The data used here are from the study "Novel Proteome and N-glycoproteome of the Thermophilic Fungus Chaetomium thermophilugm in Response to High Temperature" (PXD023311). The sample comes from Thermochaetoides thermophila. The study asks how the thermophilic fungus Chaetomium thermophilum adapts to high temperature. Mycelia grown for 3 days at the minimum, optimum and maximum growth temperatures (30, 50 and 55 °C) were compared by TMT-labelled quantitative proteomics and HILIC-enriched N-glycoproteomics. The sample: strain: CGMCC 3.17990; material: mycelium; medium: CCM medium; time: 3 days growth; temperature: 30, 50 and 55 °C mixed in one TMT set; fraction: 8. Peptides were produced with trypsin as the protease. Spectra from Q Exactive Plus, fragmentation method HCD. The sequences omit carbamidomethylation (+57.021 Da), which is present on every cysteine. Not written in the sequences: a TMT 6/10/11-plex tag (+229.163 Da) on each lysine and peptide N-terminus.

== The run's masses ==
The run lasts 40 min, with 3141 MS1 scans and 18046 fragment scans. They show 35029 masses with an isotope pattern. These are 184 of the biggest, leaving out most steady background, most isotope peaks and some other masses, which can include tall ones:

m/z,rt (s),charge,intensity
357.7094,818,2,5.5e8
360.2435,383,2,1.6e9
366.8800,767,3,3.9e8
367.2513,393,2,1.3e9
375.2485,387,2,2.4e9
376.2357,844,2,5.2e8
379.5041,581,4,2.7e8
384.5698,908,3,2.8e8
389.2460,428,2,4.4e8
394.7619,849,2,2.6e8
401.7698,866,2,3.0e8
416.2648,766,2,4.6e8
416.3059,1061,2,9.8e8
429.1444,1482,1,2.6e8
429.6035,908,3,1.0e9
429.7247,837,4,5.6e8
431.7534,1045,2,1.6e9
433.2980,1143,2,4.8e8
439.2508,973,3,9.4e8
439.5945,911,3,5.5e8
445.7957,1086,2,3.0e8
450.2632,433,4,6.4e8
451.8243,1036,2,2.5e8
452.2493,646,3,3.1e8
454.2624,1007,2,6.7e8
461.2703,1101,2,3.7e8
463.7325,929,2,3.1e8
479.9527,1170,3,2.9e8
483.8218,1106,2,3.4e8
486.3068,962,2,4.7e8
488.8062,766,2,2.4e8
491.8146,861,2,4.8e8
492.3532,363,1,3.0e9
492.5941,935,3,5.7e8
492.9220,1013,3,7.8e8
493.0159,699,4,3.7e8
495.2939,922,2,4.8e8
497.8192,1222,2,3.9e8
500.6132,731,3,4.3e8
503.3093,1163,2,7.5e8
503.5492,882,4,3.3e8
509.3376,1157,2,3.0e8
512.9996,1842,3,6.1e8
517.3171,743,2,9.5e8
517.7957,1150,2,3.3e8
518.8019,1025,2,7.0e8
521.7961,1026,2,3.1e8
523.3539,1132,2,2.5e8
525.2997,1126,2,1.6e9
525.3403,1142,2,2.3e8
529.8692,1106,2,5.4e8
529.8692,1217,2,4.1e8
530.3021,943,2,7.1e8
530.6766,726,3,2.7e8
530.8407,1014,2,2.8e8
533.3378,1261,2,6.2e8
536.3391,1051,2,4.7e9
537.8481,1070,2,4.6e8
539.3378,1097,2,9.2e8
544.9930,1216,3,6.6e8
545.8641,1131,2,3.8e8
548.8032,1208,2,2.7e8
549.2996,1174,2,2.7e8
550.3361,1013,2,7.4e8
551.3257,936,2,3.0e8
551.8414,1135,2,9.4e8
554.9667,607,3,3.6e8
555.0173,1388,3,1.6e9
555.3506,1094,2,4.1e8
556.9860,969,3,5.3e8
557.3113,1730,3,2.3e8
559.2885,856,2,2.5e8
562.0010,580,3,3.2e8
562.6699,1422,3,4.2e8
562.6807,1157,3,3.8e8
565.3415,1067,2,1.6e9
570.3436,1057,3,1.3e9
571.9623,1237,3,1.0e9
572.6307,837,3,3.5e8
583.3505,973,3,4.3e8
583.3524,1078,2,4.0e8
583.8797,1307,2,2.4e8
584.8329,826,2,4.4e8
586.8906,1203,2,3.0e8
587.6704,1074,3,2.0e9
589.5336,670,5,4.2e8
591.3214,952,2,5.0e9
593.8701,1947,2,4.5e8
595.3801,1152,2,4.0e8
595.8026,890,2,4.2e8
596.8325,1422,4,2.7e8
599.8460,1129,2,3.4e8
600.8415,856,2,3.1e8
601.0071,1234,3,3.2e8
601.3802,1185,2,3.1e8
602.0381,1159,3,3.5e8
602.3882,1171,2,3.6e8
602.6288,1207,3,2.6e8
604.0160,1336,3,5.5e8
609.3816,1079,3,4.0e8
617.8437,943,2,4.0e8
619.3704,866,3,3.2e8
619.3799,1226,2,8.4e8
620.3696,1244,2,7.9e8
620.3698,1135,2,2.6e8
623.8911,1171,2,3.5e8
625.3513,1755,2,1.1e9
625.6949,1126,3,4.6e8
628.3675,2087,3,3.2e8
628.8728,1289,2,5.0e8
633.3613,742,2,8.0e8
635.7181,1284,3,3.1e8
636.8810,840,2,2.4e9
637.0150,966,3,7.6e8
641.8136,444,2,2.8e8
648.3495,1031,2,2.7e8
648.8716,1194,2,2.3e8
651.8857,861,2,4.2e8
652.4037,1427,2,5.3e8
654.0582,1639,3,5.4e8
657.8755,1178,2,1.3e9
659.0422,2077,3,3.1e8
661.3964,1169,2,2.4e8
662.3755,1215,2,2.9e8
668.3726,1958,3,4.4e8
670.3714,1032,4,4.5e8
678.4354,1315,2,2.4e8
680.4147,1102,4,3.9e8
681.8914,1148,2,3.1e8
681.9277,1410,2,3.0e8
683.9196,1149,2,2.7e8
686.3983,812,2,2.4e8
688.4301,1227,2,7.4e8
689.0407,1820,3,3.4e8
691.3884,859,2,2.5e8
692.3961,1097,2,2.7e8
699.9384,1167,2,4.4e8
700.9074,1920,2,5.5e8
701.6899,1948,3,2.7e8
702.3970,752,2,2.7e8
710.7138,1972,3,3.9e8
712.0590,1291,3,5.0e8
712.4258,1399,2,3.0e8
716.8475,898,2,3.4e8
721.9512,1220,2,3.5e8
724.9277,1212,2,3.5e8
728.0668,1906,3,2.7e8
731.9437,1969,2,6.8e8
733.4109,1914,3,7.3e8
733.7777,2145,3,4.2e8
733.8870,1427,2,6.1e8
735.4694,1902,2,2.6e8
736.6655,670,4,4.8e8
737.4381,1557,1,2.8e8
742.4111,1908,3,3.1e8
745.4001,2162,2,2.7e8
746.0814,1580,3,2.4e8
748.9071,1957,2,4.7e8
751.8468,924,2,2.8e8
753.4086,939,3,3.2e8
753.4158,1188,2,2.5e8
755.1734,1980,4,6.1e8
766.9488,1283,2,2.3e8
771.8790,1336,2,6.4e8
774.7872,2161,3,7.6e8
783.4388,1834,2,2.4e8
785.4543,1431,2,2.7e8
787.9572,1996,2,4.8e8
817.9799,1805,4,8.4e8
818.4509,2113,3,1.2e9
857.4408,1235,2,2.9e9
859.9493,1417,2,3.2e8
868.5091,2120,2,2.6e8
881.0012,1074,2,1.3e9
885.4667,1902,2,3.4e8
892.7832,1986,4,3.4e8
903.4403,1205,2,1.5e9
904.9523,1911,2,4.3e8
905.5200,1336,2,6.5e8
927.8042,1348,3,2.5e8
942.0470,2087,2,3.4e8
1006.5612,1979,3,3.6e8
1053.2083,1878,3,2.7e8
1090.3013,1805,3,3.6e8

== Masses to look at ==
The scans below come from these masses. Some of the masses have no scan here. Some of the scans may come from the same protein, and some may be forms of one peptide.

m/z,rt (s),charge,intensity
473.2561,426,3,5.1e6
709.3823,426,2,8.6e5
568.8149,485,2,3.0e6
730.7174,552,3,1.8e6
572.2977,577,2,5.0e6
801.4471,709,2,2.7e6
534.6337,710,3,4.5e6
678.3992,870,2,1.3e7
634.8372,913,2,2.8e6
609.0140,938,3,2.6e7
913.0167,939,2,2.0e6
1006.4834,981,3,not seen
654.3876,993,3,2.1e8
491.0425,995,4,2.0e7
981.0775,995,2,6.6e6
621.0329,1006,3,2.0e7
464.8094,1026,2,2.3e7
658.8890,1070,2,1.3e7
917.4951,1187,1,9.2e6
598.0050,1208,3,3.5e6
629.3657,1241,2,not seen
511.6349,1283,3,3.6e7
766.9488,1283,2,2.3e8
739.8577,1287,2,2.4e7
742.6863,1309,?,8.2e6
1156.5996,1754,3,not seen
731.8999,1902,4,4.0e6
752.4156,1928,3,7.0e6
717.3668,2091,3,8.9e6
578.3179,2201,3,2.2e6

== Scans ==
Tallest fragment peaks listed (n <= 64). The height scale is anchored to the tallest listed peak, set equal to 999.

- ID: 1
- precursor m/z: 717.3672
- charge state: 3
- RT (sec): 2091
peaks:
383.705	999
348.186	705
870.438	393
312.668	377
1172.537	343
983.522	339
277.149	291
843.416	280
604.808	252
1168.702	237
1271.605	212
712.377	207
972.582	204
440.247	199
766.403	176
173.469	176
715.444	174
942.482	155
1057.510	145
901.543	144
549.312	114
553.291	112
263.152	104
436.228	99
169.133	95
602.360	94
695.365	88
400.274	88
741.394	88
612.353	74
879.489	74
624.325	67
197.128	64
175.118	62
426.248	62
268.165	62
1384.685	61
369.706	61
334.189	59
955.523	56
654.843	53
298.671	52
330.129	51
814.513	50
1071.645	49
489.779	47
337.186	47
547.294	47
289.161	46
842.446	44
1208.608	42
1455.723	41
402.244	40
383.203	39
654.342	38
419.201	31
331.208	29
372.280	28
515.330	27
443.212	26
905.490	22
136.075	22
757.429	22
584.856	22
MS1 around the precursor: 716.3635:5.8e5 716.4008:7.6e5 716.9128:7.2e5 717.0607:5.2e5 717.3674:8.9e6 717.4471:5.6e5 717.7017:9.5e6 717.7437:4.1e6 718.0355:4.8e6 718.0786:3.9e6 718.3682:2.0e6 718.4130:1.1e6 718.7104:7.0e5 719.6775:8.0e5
Peptide: EGHAAALVDDVMYIFGGR, 99%
Protein: Putative cell fusion protein (CTHT_0014600, G0S1S1, Chaetomium thermophilum)
Identified fragments: 136.075 [imm(Y)] | 175.118 [y1] | 277.149 [b3^2] | 289.161 [y3] | 312.668 [b4^2] | 330.129 [internal VDD] | 348.186 [b5^2] | 383.705 [b6^2] | 419.201 [y4-NH3] | 436.228 [y4] | 440.247 [b7^2] | 443.212 [internal LVDD] | 489.779 [b8^2] | 547.294 [b9^2] | 549.312 [y5] | 553.291 [b3] | 604.808 [b10^2] | 624.325 [b4] | 654.342 [b11^2] | 654.843 [b11^2+i] | 695.365 [b5] | 712.377 [y6] | 766.403 [b6] | 843.416 [y7] | 879.489 [b7] | 942.482 [y8] | 1057.510 [y9] | 1172.537 [y10] | 1208.608 [b10] | 1271.605 [y11] | 1384.685 [y12] | 1455.723 [y13]
Another precursor seems to contribute: GIPDEELPVASVLSIAGVR (3+), giving 331.208 [y3] | 400.274 [b2] | 402.244 [y4] | 515.330 [y5] | 602.360 [y6] | 612.353 [b4] | 715.444 [y7] | 741.394 [b5] | 814.513 [y8] | 870.438 [b6] | 901.543 [y9] | 972.582 [y10] | 983.522 [b7] | 1071.645 [y11] | 1168.702 [y12]

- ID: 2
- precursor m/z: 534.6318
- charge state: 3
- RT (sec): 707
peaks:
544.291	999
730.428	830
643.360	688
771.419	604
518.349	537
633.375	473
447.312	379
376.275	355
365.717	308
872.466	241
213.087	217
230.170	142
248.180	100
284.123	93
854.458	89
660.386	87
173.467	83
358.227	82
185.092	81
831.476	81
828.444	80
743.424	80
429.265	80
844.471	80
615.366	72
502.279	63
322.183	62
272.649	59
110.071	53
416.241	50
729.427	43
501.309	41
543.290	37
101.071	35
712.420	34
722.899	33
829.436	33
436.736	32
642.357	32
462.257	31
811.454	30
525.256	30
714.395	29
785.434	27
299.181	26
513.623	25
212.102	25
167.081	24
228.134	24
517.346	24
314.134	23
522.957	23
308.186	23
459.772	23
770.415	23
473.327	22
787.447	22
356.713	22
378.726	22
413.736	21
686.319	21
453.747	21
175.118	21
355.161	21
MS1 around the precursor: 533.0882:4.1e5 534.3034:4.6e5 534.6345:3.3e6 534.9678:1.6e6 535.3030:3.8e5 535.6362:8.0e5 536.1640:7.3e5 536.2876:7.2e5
Peptide: QADVQTPDAAK, 99%
Protein: Putative cell fusion protein (CTHT_0014600, G0S1S1, Chaetomium thermophilum)
Identified fragments: 101.071 [imm(Q)] | 185.092 [internal PD-CO] | 213.087 [internal PD] | 228.134 [internal VQ] | 230.170 [whole tag] | 284.123 [internal PDA] | 308.186 [y4-H2O^2] | 314.134 [internal TPD] | 355.161 [internal PDAA] | 356.713 [y5-H2O^2] | 358.227 [b1] | 365.717 [y5^2] | 376.275 [y1] | 416.241 [y6^2] | 429.265 [b2] | 447.312 [y2] | 518.349 [y3] | 544.291 [b3] | 615.366 [y4-H2O] | 633.375 [y4] | 643.360 [b4] | 712.420 [y5-H2O] | 730.428 [y5] | 743.424 [a5] | 771.419 [b5] | 831.476 [y6] | 844.471 [a6] | 854.458 [b6-H2O] | 872.466 [b6]

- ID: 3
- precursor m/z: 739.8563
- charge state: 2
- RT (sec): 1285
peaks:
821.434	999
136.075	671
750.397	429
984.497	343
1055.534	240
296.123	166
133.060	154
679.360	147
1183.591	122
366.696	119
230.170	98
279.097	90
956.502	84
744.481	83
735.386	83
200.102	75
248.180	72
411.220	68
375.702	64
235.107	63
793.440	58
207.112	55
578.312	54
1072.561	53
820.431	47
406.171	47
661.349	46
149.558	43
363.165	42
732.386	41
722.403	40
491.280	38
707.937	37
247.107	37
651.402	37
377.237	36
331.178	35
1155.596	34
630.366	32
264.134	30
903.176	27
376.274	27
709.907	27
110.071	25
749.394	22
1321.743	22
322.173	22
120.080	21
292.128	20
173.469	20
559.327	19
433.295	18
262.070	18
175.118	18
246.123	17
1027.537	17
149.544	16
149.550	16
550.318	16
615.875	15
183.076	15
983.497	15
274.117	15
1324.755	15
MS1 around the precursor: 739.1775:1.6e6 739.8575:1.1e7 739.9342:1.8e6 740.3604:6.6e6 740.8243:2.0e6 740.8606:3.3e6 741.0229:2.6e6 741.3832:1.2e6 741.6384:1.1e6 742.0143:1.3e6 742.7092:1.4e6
Peptide: FNSTAAYAQYN, 99%
Protein: 26S proteasome regulatory subunit 7 homolog (CTHT_0054470, G0SBR1, Chaetomium thermophilum)
Identified fragments: 120.080 [imm(F)] | 133.060 [y1] | 136.075 [imm(Y)] | 200.102 [internal AQ] | 207.112 [internal AY-CO] | 230.170 [whole tag] | 235.107 [internal AY] | 264.134 [internal QY-CO] | 279.097 [y2-NH3] | 292.128 [internal QY] | 296.123 [y2] | 363.165 [internal YAQ] | 377.237 [b1] | 406.171 [y3-H2O] | 491.280 [b2] | 550.318 [a3] | 578.312 [b3] | 661.349 [b4-H2O] | 679.360 [b4] | 722.403 [a5] | 732.386 [b5-H2O] | 750.397 [b5] | 793.440 [a6] | 821.434 [b6] | 956.502 [a7] | 984.497 [b7] | 1027.537 [a8] | 1055.534 [b8] | 1155.596 [a9] | 1183.591 [b9]

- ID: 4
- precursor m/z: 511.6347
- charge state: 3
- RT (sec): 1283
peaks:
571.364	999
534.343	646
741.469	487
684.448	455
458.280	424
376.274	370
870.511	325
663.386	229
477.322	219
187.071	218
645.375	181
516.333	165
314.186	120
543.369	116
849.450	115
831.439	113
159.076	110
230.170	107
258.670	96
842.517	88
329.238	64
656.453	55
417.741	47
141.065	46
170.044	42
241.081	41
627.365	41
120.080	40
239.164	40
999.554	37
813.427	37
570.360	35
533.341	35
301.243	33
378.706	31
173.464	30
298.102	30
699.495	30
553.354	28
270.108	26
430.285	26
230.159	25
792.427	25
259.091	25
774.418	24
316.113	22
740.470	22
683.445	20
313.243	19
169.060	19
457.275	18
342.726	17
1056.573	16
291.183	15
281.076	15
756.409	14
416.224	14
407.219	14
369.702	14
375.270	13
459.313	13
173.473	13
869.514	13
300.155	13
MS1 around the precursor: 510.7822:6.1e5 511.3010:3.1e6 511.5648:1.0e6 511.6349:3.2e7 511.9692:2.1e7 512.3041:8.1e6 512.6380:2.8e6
Peptide: VELIGEEGTK, 99%
Protein: NADH-ubiquinone oxidoreductase-like protein (CTHT_0063510, G0SEF0, Chaetomium thermophilum)
Identified fragments: 141.065 [internal GT-H2O] | 159.076 [internal GT] | 169.060 [internal GE-H2O] | 187.071 [internal GE] | 230.159 [y2-H2O^2] | 230.170 [whole tag] | 239.164 [y2^2] | 241.081 [internal EE-H2O] | 258.670 [y3-H2O^2] | 259.091 [internal EE] | 298.102 [internal GEE-H2O] | 300.155 [internal IGE] | 301.243 [a1] | 316.113 [internal GEE] | 329.238 [b1] | 376.274 [y1] | 416.224 [y6-H2O^2] | 430.285 [a2] | 458.280 [b2] | 459.313 [y2-H2O] | 477.322 [y2] | 516.333 [y3-H2O] | 534.343 [y3] | 543.369 [a3] | 553.354 [b3-H2O] | 571.364 [b3] | 645.375 [y4-H2O] | 656.453 [a4] | 663.386 [y4] | 684.448 [b4] | 741.469 [b5] | 774.418 [y5-H2O] | 792.427 [y5] | 831.439 [y6-H2O] | 842.517 [a6] | 849.450 [y6] | 870.511 [b6] | 999.554 [b7] | 1056.573 [b8]

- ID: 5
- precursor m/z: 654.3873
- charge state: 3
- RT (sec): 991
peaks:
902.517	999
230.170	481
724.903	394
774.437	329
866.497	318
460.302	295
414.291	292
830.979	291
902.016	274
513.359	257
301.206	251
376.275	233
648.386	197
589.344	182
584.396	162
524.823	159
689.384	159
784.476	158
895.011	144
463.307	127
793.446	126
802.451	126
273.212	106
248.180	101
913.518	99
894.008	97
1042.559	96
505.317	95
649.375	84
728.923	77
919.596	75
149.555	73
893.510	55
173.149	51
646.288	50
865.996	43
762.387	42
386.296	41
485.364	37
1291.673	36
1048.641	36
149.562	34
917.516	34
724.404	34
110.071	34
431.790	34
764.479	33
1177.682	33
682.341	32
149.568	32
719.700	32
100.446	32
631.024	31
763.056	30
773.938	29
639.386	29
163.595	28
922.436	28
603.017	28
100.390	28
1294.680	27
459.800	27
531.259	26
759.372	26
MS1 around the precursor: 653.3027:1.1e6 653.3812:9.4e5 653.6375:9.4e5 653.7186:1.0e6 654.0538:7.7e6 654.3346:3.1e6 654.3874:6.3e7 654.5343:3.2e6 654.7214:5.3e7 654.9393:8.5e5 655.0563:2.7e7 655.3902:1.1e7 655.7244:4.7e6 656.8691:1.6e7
Peptide: ALVAAEEEGKEK, 99%
Protein: NADH-ubiquinone oxidoreductase-like protein (CTHT_0063510, G0SEF0, Chaetomium thermophilum)
Identified fragments: 230.170 [whole tag] | 273.212 [a1] | 301.206 [b1] | 376.275 [y1] | 386.296 [a2] | 414.291 [b2] | 431.790 [y3^2] | 460.302 [y4^2] | 485.364 [a3] | 505.317 [y2] | 513.359 [b3] | 524.823 [y5^2] | 584.396 [b4] | 589.344 [y6^2] | 648.386 [prec-H2O^3] | 689.384 [y8^2] | 724.903 [y9^2] | 728.923 [b10^2] | 774.437 [y10^2] | 784.476 [b6] | 793.446 [b11^2] | 830.979 [y11^2] | 913.518 [b7] | 919.596 [y4] | 1042.559 [b8] | 1048.641 [y5] | 1177.682 [y6]

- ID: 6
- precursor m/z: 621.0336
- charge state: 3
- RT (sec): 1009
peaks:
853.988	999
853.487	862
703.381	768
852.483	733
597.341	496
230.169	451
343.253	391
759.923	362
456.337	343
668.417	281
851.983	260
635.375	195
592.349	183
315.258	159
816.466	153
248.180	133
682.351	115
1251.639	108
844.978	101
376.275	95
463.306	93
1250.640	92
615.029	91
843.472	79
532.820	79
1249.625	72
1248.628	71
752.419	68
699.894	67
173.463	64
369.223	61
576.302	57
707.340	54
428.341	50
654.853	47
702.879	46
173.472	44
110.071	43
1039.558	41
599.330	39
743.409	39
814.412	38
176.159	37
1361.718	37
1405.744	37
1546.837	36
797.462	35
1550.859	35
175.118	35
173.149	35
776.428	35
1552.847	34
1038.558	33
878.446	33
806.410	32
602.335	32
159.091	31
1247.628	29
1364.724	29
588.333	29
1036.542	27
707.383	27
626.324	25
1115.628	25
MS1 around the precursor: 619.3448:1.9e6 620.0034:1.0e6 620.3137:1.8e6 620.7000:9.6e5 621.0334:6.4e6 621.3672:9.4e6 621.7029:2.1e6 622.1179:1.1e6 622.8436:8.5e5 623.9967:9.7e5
Peptide: IIPDEKDESK, 99%
Protein: 26S proteasome regulatory subunit 7 homolog (CTHT_0054470, G0SBR1, Chaetomium thermophilum)
Identified fragments: 230.169 [whole tag] | 315.258 [a1] | 343.253 [b1] | 376.275 [y1] | 428.341 [a2] | 456.337 [b2] | 463.306 [y2] | 532.820 [y5^2] | 588.333 [y6-H2O^2] | 592.349 [y3] | 597.341 [y6^2] | 602.335 [internal DEK] | 615.029 [prec-H2O^3] | 635.375 [b7^2] | 654.853 [y7^2] | 668.417 [b4] | 699.894 [b8^2] | 703.381 [y8^2] | 743.409 [b9^2] | 759.923 [y9^2] | 797.462 [b5] | 814.412 [internal PDEKD] | 1405.744 [y8]

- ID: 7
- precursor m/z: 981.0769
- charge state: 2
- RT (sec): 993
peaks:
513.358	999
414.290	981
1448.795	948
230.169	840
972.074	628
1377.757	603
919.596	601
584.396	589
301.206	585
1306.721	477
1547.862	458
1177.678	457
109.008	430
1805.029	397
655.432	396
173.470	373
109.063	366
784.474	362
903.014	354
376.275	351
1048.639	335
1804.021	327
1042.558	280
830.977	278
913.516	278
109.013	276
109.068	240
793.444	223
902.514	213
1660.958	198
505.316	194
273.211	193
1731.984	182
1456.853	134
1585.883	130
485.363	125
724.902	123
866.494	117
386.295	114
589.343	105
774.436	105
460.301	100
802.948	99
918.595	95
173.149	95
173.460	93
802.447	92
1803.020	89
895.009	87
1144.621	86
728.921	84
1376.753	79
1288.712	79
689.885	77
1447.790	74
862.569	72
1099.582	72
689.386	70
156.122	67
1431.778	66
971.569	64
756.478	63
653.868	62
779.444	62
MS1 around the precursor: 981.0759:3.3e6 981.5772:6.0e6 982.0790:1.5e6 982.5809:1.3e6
Same neutral mass as scan 5, at another charge and at about the same time. The peaks in common include that scan's y4, y5, y6, y6^2, y8^2, y9^2, y10^2 and y11^2.
Peptide: ALVAAEEEGKEK, 99%
Protein: NADH-ubiquinone oxidoreductase-like protein (CTHT_0063510, G0SEF0, Chaetomium thermophilum)
Identified fragments: 230.169 [whole tag] | 273.211 [a1] | 301.206 [b1] | 376.275 [y1] | 386.295 [a2] | 414.290 [b2] | 485.363 [a3] | 505.316 [y2] | 513.358 [b3] | 584.396 [b4] | 589.343 [y6^2] | 653.868 [y7^2] | 655.432 [b5] | 689.386 [y8^2] | 689.885 [y8^2+i] | 724.902 [y9^2] | 728.921 [b10^2] | 756.478 [a6] | 774.436 [y10^2] | 784.474 [b6] | 793.444 [b11^2] | 830.977 [y11^2] | 862.569 [y3] | 913.516 [b7] | 919.596 [y4] | 972.074 [prec-H2O^2] | 1042.558 [b8] | 1048.639 [y5] | 1099.582 [b9] | 1177.678 [y6] | 1288.712 [y7-H2O] | 1306.721 [y7] | 1377.757 [y8] | 1431.778 [y9-NH3] | 1448.795 [y9] | 1547.862 [y10] | 1585.883 [b11] | 1660.958 [y11]

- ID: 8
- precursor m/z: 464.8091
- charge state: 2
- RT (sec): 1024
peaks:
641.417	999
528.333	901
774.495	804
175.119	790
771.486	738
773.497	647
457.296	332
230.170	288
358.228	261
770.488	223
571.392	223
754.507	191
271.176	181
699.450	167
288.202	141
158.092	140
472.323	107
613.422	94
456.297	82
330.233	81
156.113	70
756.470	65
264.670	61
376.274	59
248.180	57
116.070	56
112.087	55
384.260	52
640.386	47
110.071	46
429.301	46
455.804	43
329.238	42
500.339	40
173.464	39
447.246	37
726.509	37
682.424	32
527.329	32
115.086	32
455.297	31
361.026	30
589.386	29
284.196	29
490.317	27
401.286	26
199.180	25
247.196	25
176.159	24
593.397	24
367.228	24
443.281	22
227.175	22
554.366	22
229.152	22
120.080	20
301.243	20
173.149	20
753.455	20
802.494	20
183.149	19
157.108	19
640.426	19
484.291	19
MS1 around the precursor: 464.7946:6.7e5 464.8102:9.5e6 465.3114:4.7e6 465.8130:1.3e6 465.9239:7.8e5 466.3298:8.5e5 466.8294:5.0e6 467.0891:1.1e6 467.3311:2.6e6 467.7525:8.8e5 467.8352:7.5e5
Peptide: ALGGILR, 35%; AGLGILR, 30%
Two adjacent residues could be the other way round.
Protein: Probable 26S proteasome regulatory subunit p27 (CTHT_0053980, G0SBL2, Chaetomium thermophilum), if the peptide is right
Identified fragments, assuming the first: 112.087 [imm(R-NH3)] | 157.108 [y1-H2O] | 158.092 [y1-NH3] | 175.119 [y1] | 230.170 [whole tag] | 271.176 [y2-NH3] | 284.196 [internal GIL] | 288.202 [y2] | 384.260 [y3-NH3] | 401.286 [y3] | 455.804 [prec-H2O^2] | 456.297 [prec-NH3^2] | 500.339 [a4] | 528.333 [b4] | 613.422 [a5] | 641.417 [b5] | 726.509 [a6] | 754.507 [b6]

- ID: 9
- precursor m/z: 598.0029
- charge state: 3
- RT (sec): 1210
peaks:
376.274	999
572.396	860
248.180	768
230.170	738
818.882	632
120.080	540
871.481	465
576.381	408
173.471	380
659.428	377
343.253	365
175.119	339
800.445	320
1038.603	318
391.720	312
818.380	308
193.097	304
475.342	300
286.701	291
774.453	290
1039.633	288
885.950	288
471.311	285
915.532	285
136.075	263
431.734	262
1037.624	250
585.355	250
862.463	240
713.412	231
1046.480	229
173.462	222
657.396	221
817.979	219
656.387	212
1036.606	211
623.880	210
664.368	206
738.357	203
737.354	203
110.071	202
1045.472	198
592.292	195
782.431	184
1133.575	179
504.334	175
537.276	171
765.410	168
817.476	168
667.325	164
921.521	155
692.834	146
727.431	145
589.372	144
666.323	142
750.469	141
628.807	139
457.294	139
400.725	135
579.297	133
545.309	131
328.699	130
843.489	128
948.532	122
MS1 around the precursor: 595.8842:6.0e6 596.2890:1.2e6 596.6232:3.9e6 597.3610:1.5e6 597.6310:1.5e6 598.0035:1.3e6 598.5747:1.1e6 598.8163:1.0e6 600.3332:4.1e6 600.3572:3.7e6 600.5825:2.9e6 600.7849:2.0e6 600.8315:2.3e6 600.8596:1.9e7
Peptide: LNQQSAFDSPVK, 99%
Protein: non-specific serine/threonine protein kinase (CTHT_0012770, G0S192, Chaetomium thermophilum)
Identified fragments: 120.080 [imm(F)] | 230.170 [whole tag] | 286.701 [y3^2] | 343.253 [b1] | 376.274 [y1] | 457.294 [b2] | 475.342 [y2] | 572.396 [y3] | 585.355 [b3] | 659.428 [y4] | 713.412 [b4] | 774.453 [y5] | 782.431 [b5-H2O] | 800.445 [b5] | 843.489 [a6] | 871.481 [b6] | 921.521 [y6] | 1133.575 [b8]

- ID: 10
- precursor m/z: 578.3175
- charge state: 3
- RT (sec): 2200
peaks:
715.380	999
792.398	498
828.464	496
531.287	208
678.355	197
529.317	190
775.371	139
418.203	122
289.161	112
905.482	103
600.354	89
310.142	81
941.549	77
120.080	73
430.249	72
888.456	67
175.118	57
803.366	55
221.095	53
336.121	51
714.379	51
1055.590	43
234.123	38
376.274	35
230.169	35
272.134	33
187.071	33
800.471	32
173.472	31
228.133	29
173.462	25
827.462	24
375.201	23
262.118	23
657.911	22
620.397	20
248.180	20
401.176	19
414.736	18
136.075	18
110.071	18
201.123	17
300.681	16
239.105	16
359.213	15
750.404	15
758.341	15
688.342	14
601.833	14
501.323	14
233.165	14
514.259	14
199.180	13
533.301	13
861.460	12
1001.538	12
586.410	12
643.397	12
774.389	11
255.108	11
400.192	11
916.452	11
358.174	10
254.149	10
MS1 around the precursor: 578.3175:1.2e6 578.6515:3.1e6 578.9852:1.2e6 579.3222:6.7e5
Peptide: EAVADLLNFLENR, 99%
Protein: Vacuolar protein 8 (CTHT_0028960, G0S7V6, Chaetomium thermophilum)
Identified fragments: 120.080 [imm(F)] | 175.118 [y1] | 187.071 [internal AD] | 228.133 [internal LN] | 230.169 [whole tag] | 234.123 [internal NF-CO] | 262.118 [internal NF] | 272.134 [y2-NH3] | 289.161 [y2] | 359.213 [b1] | 375.201 [internal LNF] | 400.192 [y3-H2O] | 401.176 [y3-NH3] | 418.203 [y3] | 430.249 [b2] | 501.323 [a3] | 514.259 [y4-NH3] | 529.317 [b3] | 531.287 [y4] | 600.354 [b4] | 678.355 [y5] | 715.380 [b5] | 774.389 [y6-H2O] | 775.371 [y6-NH3] | 792.398 [y6] | 800.471 [a6] | 828.464 [b6] | 888.456 [y7-NH3] | 905.482 [y7] | 941.549 [b7] | 1001.538 [y8-NH3] | 1055.590 [b8]

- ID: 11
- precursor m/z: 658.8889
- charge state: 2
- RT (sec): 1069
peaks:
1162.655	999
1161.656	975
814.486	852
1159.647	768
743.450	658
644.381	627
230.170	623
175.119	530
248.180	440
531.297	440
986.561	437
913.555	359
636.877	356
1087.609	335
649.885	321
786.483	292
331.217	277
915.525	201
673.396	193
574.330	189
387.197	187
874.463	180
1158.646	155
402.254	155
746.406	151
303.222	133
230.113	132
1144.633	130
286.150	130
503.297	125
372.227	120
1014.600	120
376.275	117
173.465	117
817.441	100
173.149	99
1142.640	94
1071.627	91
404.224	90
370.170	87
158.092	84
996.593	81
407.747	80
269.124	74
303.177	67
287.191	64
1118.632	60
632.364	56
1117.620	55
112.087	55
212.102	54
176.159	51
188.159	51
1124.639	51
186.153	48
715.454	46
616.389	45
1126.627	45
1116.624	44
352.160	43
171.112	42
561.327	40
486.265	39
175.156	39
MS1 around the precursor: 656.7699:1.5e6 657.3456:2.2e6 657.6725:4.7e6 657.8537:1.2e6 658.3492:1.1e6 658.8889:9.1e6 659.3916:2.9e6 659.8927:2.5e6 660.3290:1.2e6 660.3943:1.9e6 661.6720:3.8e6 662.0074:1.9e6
Peptide: TAELVAVTQR, 99%
Protein: Putative cell fusion protein (CTHT_0014600, G0S1S1, Chaetomium thermophilum)
Identified fragments: 112.087 [imm(R-NH3)] | 158.092 [y1-NH3] | 171.112 [internal VA] | 175.119 [y1] | 212.102 [internal TQ-H2O] | 230.113 [internal TQ] | 230.170 [whole tag] | 286.150 [y2-NH3] | 303.177 [y2] | 303.222 [a1] | 331.217 [b1] | 387.197 [y3-NH3] | 402.254 [b2] | 404.224 [y3] | 486.265 [y4-NH3] | 503.297 [y4] | 531.297 [b3] | 574.330 [y5] | 616.389 [a4] | 644.381 [b4] | 649.885 [prec-H2O^2] | 673.396 [y6] | 715.454 [a5] | 743.450 [b5] | 786.483 [y7] | 814.486 [b6] | 913.555 [b7] | 915.525 [y8] | 986.561 [y9] | 996.593 [b8-H2O] | 1014.600 [b8] | 1124.639 [b9-H2O]

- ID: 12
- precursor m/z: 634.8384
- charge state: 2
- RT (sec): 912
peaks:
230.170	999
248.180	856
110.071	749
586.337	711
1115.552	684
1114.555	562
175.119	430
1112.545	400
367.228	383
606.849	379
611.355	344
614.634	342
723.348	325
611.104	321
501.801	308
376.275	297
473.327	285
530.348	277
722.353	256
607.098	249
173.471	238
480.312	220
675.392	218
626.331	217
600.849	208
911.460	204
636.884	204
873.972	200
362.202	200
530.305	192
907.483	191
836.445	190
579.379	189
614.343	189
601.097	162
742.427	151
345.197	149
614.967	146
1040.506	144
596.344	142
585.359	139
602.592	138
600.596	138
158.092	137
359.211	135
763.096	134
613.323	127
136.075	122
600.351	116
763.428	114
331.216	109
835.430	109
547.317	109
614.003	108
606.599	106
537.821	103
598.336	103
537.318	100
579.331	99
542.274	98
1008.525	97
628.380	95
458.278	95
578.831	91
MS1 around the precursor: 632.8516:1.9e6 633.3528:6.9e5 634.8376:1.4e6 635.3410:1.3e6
Peptide: EAYEIATSR, 90%
Protein: GPI-anchored wall transfer protein (CTHT_0073350, G0SHU0, Chaetomium thermophilum)
Identified fragments: 136.075 [imm(Y)] | 158.092 [y1-NH3] | 175.119 [y1] | 230.170 [whole tag] | 331.216 [a1] | 359.211 [b1] | 547.317 [y5] | 722.353 [b4] | 835.430 [b5]

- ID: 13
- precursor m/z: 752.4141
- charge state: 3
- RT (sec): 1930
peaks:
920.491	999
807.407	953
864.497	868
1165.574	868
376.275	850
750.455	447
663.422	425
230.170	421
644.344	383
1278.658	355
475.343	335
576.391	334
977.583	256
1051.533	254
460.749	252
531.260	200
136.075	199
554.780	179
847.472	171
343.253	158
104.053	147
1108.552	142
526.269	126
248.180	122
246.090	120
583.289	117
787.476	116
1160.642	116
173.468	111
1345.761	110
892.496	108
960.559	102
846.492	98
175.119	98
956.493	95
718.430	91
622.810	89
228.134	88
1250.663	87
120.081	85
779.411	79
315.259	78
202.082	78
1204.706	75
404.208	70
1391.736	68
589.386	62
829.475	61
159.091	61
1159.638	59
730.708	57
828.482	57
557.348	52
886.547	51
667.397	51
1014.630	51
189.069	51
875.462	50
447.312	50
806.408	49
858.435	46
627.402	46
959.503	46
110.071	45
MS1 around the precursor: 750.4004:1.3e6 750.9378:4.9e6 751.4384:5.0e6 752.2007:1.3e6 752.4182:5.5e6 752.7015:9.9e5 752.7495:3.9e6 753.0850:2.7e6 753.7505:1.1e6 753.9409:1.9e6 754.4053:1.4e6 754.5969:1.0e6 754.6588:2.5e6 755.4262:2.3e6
Peptide: EGDIYLMGGLINSSTVK, 99%
Protein: Putative cell fusion protein (CTHT_0014600, G0S1S1, Chaetomium thermophilum)
Identified fragments: 104.053 [imm(M)] | 136.075 [imm(Y)] | 189.069 [internal MG] | 202.082 [internal NS] | 228.134 [internal IN] | 230.170 [whole tag] | 246.090 [internal MGG] | 376.275 [y1] | 475.343 [y2] | 531.260 [b3] | 576.391 [y3] | 644.344 [b4] | 663.422 [y4] | 750.455 [y5] | 779.411 [a5] | 807.407 [b5] | 846.492 [y6-H2O] | 847.472 [y6-NH3] | 864.497 [y6] | 892.496 [a6] | 920.491 [b6] | 960.559 [y7-NH3] | 977.583 [y7] | 1051.533 [b7] | 1108.552 [b8] | 1165.574 [b9] | 1204.706 [y10] | 1250.663 [a10] | 1278.658 [b10] | 1391.736 [b11]

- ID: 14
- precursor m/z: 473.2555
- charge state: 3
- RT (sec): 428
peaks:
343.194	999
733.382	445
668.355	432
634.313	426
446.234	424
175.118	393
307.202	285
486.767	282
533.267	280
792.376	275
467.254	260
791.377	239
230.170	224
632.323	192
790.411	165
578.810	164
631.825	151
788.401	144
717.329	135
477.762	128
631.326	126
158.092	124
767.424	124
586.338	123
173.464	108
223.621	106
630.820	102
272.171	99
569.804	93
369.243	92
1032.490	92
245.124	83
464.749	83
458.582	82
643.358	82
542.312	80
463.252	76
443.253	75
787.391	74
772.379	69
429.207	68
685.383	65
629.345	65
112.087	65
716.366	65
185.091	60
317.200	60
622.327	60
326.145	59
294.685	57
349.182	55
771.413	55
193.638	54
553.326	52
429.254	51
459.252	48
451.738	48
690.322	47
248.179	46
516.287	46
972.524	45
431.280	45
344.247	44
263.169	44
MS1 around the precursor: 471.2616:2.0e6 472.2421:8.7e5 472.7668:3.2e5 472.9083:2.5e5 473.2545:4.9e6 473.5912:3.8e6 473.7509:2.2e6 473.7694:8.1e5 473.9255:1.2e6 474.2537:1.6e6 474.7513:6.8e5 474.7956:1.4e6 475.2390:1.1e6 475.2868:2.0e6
Peptide: RPSDVTSPSSR, 99%
Protein: Putative cell fusion protein (CTHT_0014600, G0S1S1, Chaetomium thermophilum)
Identified fragments: 112.087 [imm(R-NH3)] | 158.092 [y1-NH3] | 175.118 [y1] | 185.091 [internal PS] | 193.638 [b1^2] | 223.621 [y4^2] | 230.170 [whole tag] | 245.124 [y2-NH3] | 343.194 [b4^2] | 349.182 [y3] | 429.207 [y4-NH3] | 443.253 [b6^2] | 446.234 [y4] | 467.254 [prec-H2O^3] | 477.762 [b7-H2O^2] | 486.767 [b7^2] | 533.267 [y5] | 553.326 [b3-NH3] | 569.804 [b9-H2O^2] | 578.810 [b9^2] | 622.327 [b10^2] | 634.313 [y6] | 668.355 [b4-NH3] | 685.383 [b4] | 733.382 [y7] | 767.424 [b5-NH3] | 972.524 [b7] | 1032.490 [y10]

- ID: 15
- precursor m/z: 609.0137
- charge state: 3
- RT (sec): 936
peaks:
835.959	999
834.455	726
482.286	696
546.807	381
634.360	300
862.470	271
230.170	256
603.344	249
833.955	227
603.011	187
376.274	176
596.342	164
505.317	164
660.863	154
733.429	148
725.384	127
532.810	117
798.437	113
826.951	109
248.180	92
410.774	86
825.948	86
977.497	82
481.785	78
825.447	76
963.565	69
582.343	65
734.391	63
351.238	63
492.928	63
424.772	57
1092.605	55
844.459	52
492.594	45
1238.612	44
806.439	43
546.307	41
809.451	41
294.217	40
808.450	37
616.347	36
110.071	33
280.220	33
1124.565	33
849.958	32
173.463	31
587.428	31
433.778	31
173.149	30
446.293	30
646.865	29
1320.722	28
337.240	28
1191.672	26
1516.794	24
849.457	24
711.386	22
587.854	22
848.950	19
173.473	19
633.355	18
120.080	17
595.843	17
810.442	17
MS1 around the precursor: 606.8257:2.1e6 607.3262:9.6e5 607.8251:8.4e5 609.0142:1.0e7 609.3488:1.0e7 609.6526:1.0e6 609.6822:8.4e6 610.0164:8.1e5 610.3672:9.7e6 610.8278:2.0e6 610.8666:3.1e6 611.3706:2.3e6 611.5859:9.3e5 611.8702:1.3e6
Peptide: KNFDEVEEK, 99%
Protein: 26S proteasome regulatory subunit 7 homolog (CTHT_0054470, G0SBR1, Chaetomium thermophilum)
Identified fragments: 120.080 [imm(F)] | 230.170 [whole tag] | 294.217 [b1^2] | 351.238 [b2^2] | 376.274 [y1] | 424.772 [b3^2] | 482.286 [b4^2] | 505.317 [y2] | 546.807 [b5^2] | 587.428 [b1] | 596.342 [b6^2] | 603.011 [prec-H2O^3] | 603.344 [prec-NH3^3] | 616.347 [y3-H2O] | 634.360 [y3] | 660.863 [b7^2] | 725.384 [b8^2] | 733.429 [y4] | 844.459 [y5-H2O] | 862.470 [y5] | 963.565 [b4] | 977.497 [y6] | 1092.605 [b5] | 1124.565 [y7] | 1191.672 [b6] | 1238.612 [y8] | 1320.722 [b7]

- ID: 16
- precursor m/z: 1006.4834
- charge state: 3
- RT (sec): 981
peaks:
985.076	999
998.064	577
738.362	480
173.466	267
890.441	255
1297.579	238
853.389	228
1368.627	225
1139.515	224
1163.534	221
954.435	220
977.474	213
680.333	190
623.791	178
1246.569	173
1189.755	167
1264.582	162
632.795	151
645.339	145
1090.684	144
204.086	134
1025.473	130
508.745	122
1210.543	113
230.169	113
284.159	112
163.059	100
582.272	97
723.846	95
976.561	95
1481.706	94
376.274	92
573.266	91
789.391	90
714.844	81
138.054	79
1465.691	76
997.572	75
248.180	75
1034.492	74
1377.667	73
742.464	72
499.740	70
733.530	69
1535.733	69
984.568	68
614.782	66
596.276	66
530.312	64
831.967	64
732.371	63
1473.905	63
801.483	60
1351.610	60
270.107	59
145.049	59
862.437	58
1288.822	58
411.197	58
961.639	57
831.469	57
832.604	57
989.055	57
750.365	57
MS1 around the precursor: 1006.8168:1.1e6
Peptide: QATDSGTSGETISAIASANATN[Deamidated]GGGPGHTR at M+1, 90%
Protein: Putative cell fusion protein (CTHT_0014600, G0S1S1, Chaetomium thermophilum)
Identified fragments: 230.169 [whole tag] | 530.312 [b3] | 645.339 [b4] | 732.371 [b5] | 738.362 [y8] | 789.391 [b6] | 853.389 [y9] | 890.441 [b7] | 954.435 [y10] | 977.474 [b8] | 1025.473 [y11] | 1034.492 [b9] | 1139.515 [y12] | 1163.534 [b10] | 1210.543 [y13] | 1246.569 [b11-H2O] | 1264.582 [b11] | 1297.579 [y14] | 1368.627 [y15] | 1377.667 [b12] | 1481.706 [y16] | 1535.733 [b14]

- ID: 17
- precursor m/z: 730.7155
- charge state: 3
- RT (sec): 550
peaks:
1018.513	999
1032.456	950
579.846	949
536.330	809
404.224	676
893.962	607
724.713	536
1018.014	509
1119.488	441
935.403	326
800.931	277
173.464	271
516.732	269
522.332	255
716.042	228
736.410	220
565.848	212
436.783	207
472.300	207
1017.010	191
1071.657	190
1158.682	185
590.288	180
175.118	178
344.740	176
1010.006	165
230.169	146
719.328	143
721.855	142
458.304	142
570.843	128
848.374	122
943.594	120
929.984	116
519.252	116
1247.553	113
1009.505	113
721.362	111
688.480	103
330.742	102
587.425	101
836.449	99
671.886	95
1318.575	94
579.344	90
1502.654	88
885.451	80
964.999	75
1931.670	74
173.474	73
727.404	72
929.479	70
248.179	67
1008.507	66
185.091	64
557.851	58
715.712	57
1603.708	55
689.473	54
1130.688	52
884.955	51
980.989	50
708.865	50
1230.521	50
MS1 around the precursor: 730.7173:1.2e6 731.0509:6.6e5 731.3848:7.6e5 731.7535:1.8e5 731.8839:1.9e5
Peptide: KTPSAQSPSEEADAASR, 99%
Protein: mitogen-activated protein kinase kinase (CTHT_0015100, G0S1W8, Chaetomium thermophilum)
Identified fragments: 175.118 [y1] | 185.091 [internal PS] | 230.169 [whole tag] | 344.740 [b2^2] | 404.224 [y4] | 436.783 [b4^2] | 472.300 [b5^2] | 516.732 [y10^2] | 519.252 [y5] | 536.330 [b6^2] | 570.843 [b7-H2O^2] | 579.846 [b7^2] | 587.425 [b1] | 590.288 [y6] | 671.886 [b9^2] | 688.480 [b2] | 719.328 [y7] | 724.713 [prec-H2O^3] | 727.404 [b10-H2O^2] | 736.410 [b10^2] | 800.931 [b11^2] | 836.449 [b12^2] | 848.374 [y8] | 884.955 [b13-H2O^2] | 885.451 [b13-NH3^2] | 893.962 [b13^2] | 929.479 [b14^2] | 929.984 [b14^2+i] | 935.403 [y9] | 943.594 [b5] | 964.999 [b15^2] | 1008.507 [b16^2] | 1032.456 [y10] | 1071.657 [b6] | 1119.488 [y11] | 1130.688 [a7] | 1158.682 [b7] | 1230.521 [y12-NH3] | 1247.553 [y12] | 1318.575 [y13] | 1502.654 [y15] | 1603.708 [y16]

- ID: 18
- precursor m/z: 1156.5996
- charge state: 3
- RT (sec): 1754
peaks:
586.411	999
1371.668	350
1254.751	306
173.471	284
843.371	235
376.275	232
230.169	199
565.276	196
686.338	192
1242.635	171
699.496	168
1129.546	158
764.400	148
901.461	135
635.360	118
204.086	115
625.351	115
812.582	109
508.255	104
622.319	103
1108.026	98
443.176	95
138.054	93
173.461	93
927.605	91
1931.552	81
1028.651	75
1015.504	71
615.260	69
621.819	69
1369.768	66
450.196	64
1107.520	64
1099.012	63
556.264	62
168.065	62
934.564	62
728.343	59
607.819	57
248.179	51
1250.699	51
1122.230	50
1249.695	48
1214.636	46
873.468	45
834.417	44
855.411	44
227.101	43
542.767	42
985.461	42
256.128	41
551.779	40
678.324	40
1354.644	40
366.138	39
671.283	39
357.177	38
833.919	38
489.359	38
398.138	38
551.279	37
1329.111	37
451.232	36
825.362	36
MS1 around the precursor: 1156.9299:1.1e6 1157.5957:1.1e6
Peptide: YLEEHNNIEPGTTEELDPETDLLPIK, 99%
Protein: Pre-mRNA-processing factor 19 (CTHT_0072540, G0SFY0, Chaetomium thermophilum)
Identified fragments: 227.101 [internal EP] | 230.169 [whole tag] | 256.128 [internal PGT] | 357.177 [internal NIE] | 376.275 [y1] | 443.176 [internal DPET] | 451.232 [b5^2] | 489.359 [y2] | 508.255 [b6^2] | 556.264 [b7-H2O^2] | 565.276 [b7^2] | 586.411 [y3] | 615.260 [internal PGTTEE] | 621.819 [b8^2] | 622.319 [b8^2+i] | 635.360 [b3] | 686.338 [b9^2] | 699.496 [y4] | 764.400 [b4] | 812.582 [y5] | 855.411 [b13-H2O^2] | 873.468 [a5] | 901.461 [b5] | 927.605 [y6] | 1015.504 [b6] | 1028.651 [y7] | 1099.012 [b17-NH3^2] | 1107.520 [b17^2] | 1108.026 [b17^2+i] | 1129.546 [b7] | 1214.636 [a8] | 1242.635 [b8] | 1254.751 [y9] | 1354.644 [b9-NH3] | 1369.768 [y10] | 1371.668 [b9]

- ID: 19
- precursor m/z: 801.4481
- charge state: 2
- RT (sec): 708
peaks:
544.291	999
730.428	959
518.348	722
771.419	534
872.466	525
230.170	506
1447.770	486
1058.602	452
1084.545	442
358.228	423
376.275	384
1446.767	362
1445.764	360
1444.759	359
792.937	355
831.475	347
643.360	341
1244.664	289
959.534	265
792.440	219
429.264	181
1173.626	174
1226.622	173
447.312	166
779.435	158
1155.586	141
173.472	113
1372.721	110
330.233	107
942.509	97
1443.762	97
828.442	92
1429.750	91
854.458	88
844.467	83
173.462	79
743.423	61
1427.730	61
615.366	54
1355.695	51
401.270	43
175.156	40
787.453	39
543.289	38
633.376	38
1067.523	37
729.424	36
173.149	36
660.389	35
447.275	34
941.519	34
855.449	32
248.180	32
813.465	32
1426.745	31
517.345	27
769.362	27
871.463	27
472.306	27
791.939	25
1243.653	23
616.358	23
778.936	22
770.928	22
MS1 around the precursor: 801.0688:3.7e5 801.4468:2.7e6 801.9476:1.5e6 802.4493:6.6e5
The same neutral mass as scan 2, in a different charge state and at about the same time. Recurring here: scan 2's b5, b6, y1, y2, y3, y4, y5 and y6.
Peptide: QADVQTPDAAK, 99%
Protein: Putative cell fusion protein (CTHT_0014600, G0S1S1, Chaetomium thermophilum)
Identified fragments: 230.170 [whole tag] | 330.233 [a1] | 358.228 [b1] | 376.275 [y1] | 401.270 [a2] | 429.264 [b2] | 447.312 [y2] | 518.348 [y3] | 544.291 [b3] | 615.366 [y4-H2O] | 633.376 [y4] | 643.360 [b4] | 730.428 [y5] | 743.423 [a5] | 771.419 [b5] | 792.440 [prec-H2O^2] | 792.937 [prec-NH3^2] | 813.465 [y6-H2O] | 831.475 [y6] | 844.467 [a6] | 854.458 [b6-H2O] | 872.466 [b6] | 941.519 [y7-H2O] | 942.509 [y7-NH3] | 959.534 [y7] | 1058.602 [y8] | 1067.523 [b8-NH3] | 1084.545 [b8] | 1155.586 [b9] | 1173.626 [y9] | 1226.622 [b10] | 1244.664 [y10]

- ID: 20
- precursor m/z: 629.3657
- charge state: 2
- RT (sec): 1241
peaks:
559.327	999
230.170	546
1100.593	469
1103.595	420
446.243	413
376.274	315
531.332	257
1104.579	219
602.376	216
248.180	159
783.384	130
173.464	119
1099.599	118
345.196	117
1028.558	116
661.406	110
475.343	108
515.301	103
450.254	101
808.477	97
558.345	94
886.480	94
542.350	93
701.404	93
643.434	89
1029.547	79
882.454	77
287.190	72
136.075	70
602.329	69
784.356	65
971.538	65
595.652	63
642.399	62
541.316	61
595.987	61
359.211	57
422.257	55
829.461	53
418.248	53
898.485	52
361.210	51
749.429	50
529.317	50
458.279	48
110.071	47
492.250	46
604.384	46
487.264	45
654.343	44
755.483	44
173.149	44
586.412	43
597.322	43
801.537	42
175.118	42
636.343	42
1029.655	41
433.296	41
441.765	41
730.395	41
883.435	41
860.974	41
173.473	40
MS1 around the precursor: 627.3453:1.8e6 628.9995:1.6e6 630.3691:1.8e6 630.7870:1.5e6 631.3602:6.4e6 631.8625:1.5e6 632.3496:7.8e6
Peptide: GYFGEVK, 99%
Protein: non-specific serine/threonine protein kinase (CTHT_0061830, G0SFF2, Chaetomium thermophilum)
Identified fragments: 136.075 [imm(Y)] | 230.170 [whole tag] | 287.190 [b1] | 376.274 [y1] | 422.257 [a2] | 450.254 [b2] | 475.343 [y2] | 597.322 [b3] | 604.384 [y3] | 654.343 [b4] | 661.406 [y4] | 783.384 [b5] | 808.477 [y5] | 882.454 [b6] | 971.538 [y6]

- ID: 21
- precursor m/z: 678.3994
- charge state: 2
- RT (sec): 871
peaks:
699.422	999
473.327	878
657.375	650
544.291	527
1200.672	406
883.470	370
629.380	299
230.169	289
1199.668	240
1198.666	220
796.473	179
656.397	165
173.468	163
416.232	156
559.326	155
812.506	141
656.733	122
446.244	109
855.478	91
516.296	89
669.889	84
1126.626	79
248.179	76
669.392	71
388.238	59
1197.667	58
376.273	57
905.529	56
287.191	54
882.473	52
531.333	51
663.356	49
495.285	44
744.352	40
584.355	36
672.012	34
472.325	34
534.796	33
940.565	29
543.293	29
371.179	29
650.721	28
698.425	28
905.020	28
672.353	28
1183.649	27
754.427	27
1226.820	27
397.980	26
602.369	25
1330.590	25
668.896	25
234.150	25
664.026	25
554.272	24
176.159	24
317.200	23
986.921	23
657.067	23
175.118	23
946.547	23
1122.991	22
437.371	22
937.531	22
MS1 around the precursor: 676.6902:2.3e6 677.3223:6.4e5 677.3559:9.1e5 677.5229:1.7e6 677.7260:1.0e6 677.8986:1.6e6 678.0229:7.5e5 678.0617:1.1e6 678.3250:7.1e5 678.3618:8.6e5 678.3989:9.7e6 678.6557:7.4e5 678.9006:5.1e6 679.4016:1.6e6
Peptide: GEQIPEPK, 99%
Protein: Uncharacterized protein (CTHT_0047130, G0S9T7, Chaetomium thermophilum)
Identified fragments: 230.169 [whole tag] | 287.191 [b1] | 376.273 [y1] | 388.238 [a2] | 416.232 [b2] | 473.327 [y2] | 516.296 [a3] | 544.291 [b3] | 584.355 [y3-H2O] | 602.369 [y3] | 629.380 [a4] | 657.375 [b4] | 669.392 [prec-H2O^2] | 669.889 [prec-NH3^2] | 699.422 [y4] | 754.427 [b5] | 812.506 [y5] | 855.478 [a6] | 883.470 [b6] | 940.565 [y6]

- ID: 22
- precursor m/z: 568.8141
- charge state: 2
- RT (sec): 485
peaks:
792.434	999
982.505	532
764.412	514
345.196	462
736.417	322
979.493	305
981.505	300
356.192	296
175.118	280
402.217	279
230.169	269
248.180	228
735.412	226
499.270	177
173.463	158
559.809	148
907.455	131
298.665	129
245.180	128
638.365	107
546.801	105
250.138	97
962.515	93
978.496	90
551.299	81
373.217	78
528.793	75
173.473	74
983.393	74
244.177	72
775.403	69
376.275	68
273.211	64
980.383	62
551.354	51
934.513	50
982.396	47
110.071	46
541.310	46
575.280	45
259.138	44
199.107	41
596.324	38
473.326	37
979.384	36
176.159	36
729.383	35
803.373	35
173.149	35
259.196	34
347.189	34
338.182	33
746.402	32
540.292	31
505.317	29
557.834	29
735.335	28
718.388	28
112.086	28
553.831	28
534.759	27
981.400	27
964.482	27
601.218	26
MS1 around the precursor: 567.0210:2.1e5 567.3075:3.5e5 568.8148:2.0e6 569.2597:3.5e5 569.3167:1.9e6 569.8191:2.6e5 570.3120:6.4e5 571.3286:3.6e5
Peptide: DGPPPAPTR, 99%
Protein: Uncharacterized protein (CTHT_0030050, G0S3N7, Chaetomium thermophilum)
Identified fragments: 112.086 [imm(R-NH3)] | 175.118 [y1] | 199.107 [internal PT] | 230.169 [whole tag] | 259.138 [y2-NH3] | 345.196 [b1] | 356.192 [y3-NH3] | 373.217 [y3] | 402.217 [b2] | 499.270 [b3] | 541.310 [y5] | 559.809 [prec-H2O^2] | 596.324 [b4] | 638.365 [y6] | 718.388 [y7-NH3] | 735.412 [y7] | 736.417 [a6] | 746.402 [b6-H2O] | 764.412 [b6] | 775.403 [y8-NH3] | 792.434 [y8] | 934.513 [a8] | 962.515 [b8]

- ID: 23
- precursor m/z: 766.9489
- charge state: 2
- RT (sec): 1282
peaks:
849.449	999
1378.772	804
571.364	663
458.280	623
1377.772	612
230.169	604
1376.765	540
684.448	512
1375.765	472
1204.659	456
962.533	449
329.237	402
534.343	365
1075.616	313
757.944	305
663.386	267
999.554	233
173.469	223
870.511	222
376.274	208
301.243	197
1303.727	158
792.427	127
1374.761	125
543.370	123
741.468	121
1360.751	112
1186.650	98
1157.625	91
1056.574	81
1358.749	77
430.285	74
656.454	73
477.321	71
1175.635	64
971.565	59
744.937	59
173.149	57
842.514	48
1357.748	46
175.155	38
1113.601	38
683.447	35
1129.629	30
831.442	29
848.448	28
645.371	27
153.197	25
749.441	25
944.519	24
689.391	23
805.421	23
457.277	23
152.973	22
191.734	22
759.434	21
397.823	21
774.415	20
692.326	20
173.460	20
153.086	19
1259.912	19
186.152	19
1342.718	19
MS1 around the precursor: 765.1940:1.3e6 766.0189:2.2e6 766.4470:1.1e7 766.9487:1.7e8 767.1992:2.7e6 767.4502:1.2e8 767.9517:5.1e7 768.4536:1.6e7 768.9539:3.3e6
The same neutral mass as scan 4, at another charge and at about the same time. Shared peaks include scan 4's b7, b8, y1, y2, y3, y4, y5 and y6.
Peptide: VELIGEEGTK, 99%
Protein: NADH-ubiquinone oxidoreductase-like protein (CTHT_0063510, G0SEF0, Chaetomium thermophilum)
Identified fragments: 230.169 [whole tag] | 301.243 [a1] | 329.237 [b1] | 376.274 [y1] | 430.285 [a2] | 458.280 [b2] | 477.321 [y2] | 534.343 [y3] | 543.370 [a3] | 571.364 [b3] | 645.371 [y4-H2O] | 656.454 [a4] | 663.386 [y4] | 684.448 [b4] | 741.468 [b5] | 757.944 [prec-H2O^2] | 774.415 [y5-H2O] | 792.427 [y5] | 831.442 [y6-H2O] | 842.514 [a6] | 849.449 [y6] | 870.511 [b6] | 944.519 [y7-H2O] | 962.533 [y7] | 971.565 [a7] | 999.554 [b7] | 1056.574 [b8] | 1075.616 [y8] | 1129.629 [a9] | 1157.625 [b9] | 1186.650 [y9-H2O] | 1204.659 [y9]

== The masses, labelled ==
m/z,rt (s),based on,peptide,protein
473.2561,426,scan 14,RPSDVTSPSSR,Putative cell fusion protein (G0S1S1)
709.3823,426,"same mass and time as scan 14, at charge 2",RPSDVTSPSSR,Putative cell fusion protein (G0S1S1)
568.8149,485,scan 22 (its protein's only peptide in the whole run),DGPPPAPTR,Uncharacterized protein (G0S3N7) (rests on one peptide)
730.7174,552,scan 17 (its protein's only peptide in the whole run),KTPSAQSPSEEADAASR,mitogen-activated protein kinase kinase (G0S1W8) (rests on one peptide)
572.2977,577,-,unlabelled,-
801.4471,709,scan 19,QADVQTPDAAK,Putative cell fusion protein (G0S1S1)
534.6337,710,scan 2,QADVQTPDAAK,Putative cell fusion protein (G0S1S1)
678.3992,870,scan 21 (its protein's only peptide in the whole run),GEQIPEPK,Uncharacterized protein (G0S9T7) (rests on one peptide)
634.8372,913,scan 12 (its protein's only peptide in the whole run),EAYEIATSR,GPI-anchored wall transfer protein (G0SHU0) (rests on one peptide)
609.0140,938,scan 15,KNFDEVEEK,26S proteasome regulatory subunit 7 homolog (G0SBR1)
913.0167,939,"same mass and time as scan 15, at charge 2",KNFDEVEEK,26S proteasome regulatory subunit 7 homolog (G0SBR1)
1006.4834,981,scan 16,QATDSGTSGETISAIASANATN[Deamidated]GGGPGHTR at M+1,Putative cell fusion protein (G0S1S1)
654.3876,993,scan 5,ALVAAEEEGKEK,NADH-ubiquinone oxidoreductase-like protein (G0SEF0)
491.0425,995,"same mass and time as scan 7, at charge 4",ALVAAEEEGKEK,NADH-ubiquinone oxidoreductase-like protein (G0SEF0)
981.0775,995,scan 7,ALVAAEEEGKEK,NADH-ubiquinone oxidoreductase-like protein (G0SEF0)
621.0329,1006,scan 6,IIPDEKDESK,26S proteasome regulatory subunit 7 homolog (G0SBR1)
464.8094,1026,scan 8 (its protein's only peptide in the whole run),ALGGILR (only a guess),"Probable 26S proteasome regulatory subunit p27 (G0SBL2), if the peptide is right (rests on one peptide)"
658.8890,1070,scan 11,TAELVAVTQR,Putative cell fusion protein (G0S1S1)
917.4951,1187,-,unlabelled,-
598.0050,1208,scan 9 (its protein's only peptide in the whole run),LNQQSAFDSPVK,non-specific serine/threonine protein kinase (G0S192) (rests on one peptide)
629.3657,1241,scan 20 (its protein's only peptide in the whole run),GYFGEVK,non-specific serine/threonine protein kinase (G0SFF2) (rests on one peptide)
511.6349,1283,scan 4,VELIGEEGTK,NADH-ubiquinone oxidoreductase-like protein (G0SEF0)
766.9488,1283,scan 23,VELIGEEGTK,NADH-ubiquinone oxidoreductase-like protein (G0SEF0)
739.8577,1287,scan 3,FNSTAAYAQYN,26S proteasome regulatory subunit 7 homolog (G0SBR1)
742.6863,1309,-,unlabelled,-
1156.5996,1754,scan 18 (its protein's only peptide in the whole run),YLEEHNNIEPGTTEELDPETDLLPIK,Pre-mRNA-processing factor 19 (G0SFY0) (rests on one peptide)
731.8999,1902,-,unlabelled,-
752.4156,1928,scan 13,EGDIYLMGGLINSSTVK,Putative cell fusion protein (G0S1S1)
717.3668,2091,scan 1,EGHAAALVDDVMYIFGGR,Putative cell fusion protein (G0S1S1)
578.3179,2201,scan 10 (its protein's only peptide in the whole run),EAVADLLNFLENR,Vacuolar protein 8 (G0S7V6) (rests on one peptide)

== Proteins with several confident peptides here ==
- Scans 1, 2, 11, 13, 14, 16 and 19: 6 peptides of Putative cell fusion protein (CTHT_0014600, G0S1S1, Chaetomium thermophilum). These scans cover residues 145-161, 355-372, 460-470, 626-636, 980-989 and 1370-1399 of its 1512 residues.
- Scans 3, 6 and 15: 3 peptides of 26S proteasome regulatory subunit 7 homolog (CTHT_0054470, G0SBR1, Chaetomium thermophilum). These scans cover residues 14-22, 101-110 and 425-435 of its 435 residues.
- Scans 4, 5, 7 and 23: 2 peptides of NADH-ubiquinone oxidoreductase-like protein (CTHT_0063510, G0SEF0, Chaetomium thermophilum). These scans cover residues 114-135 of its 189 residues.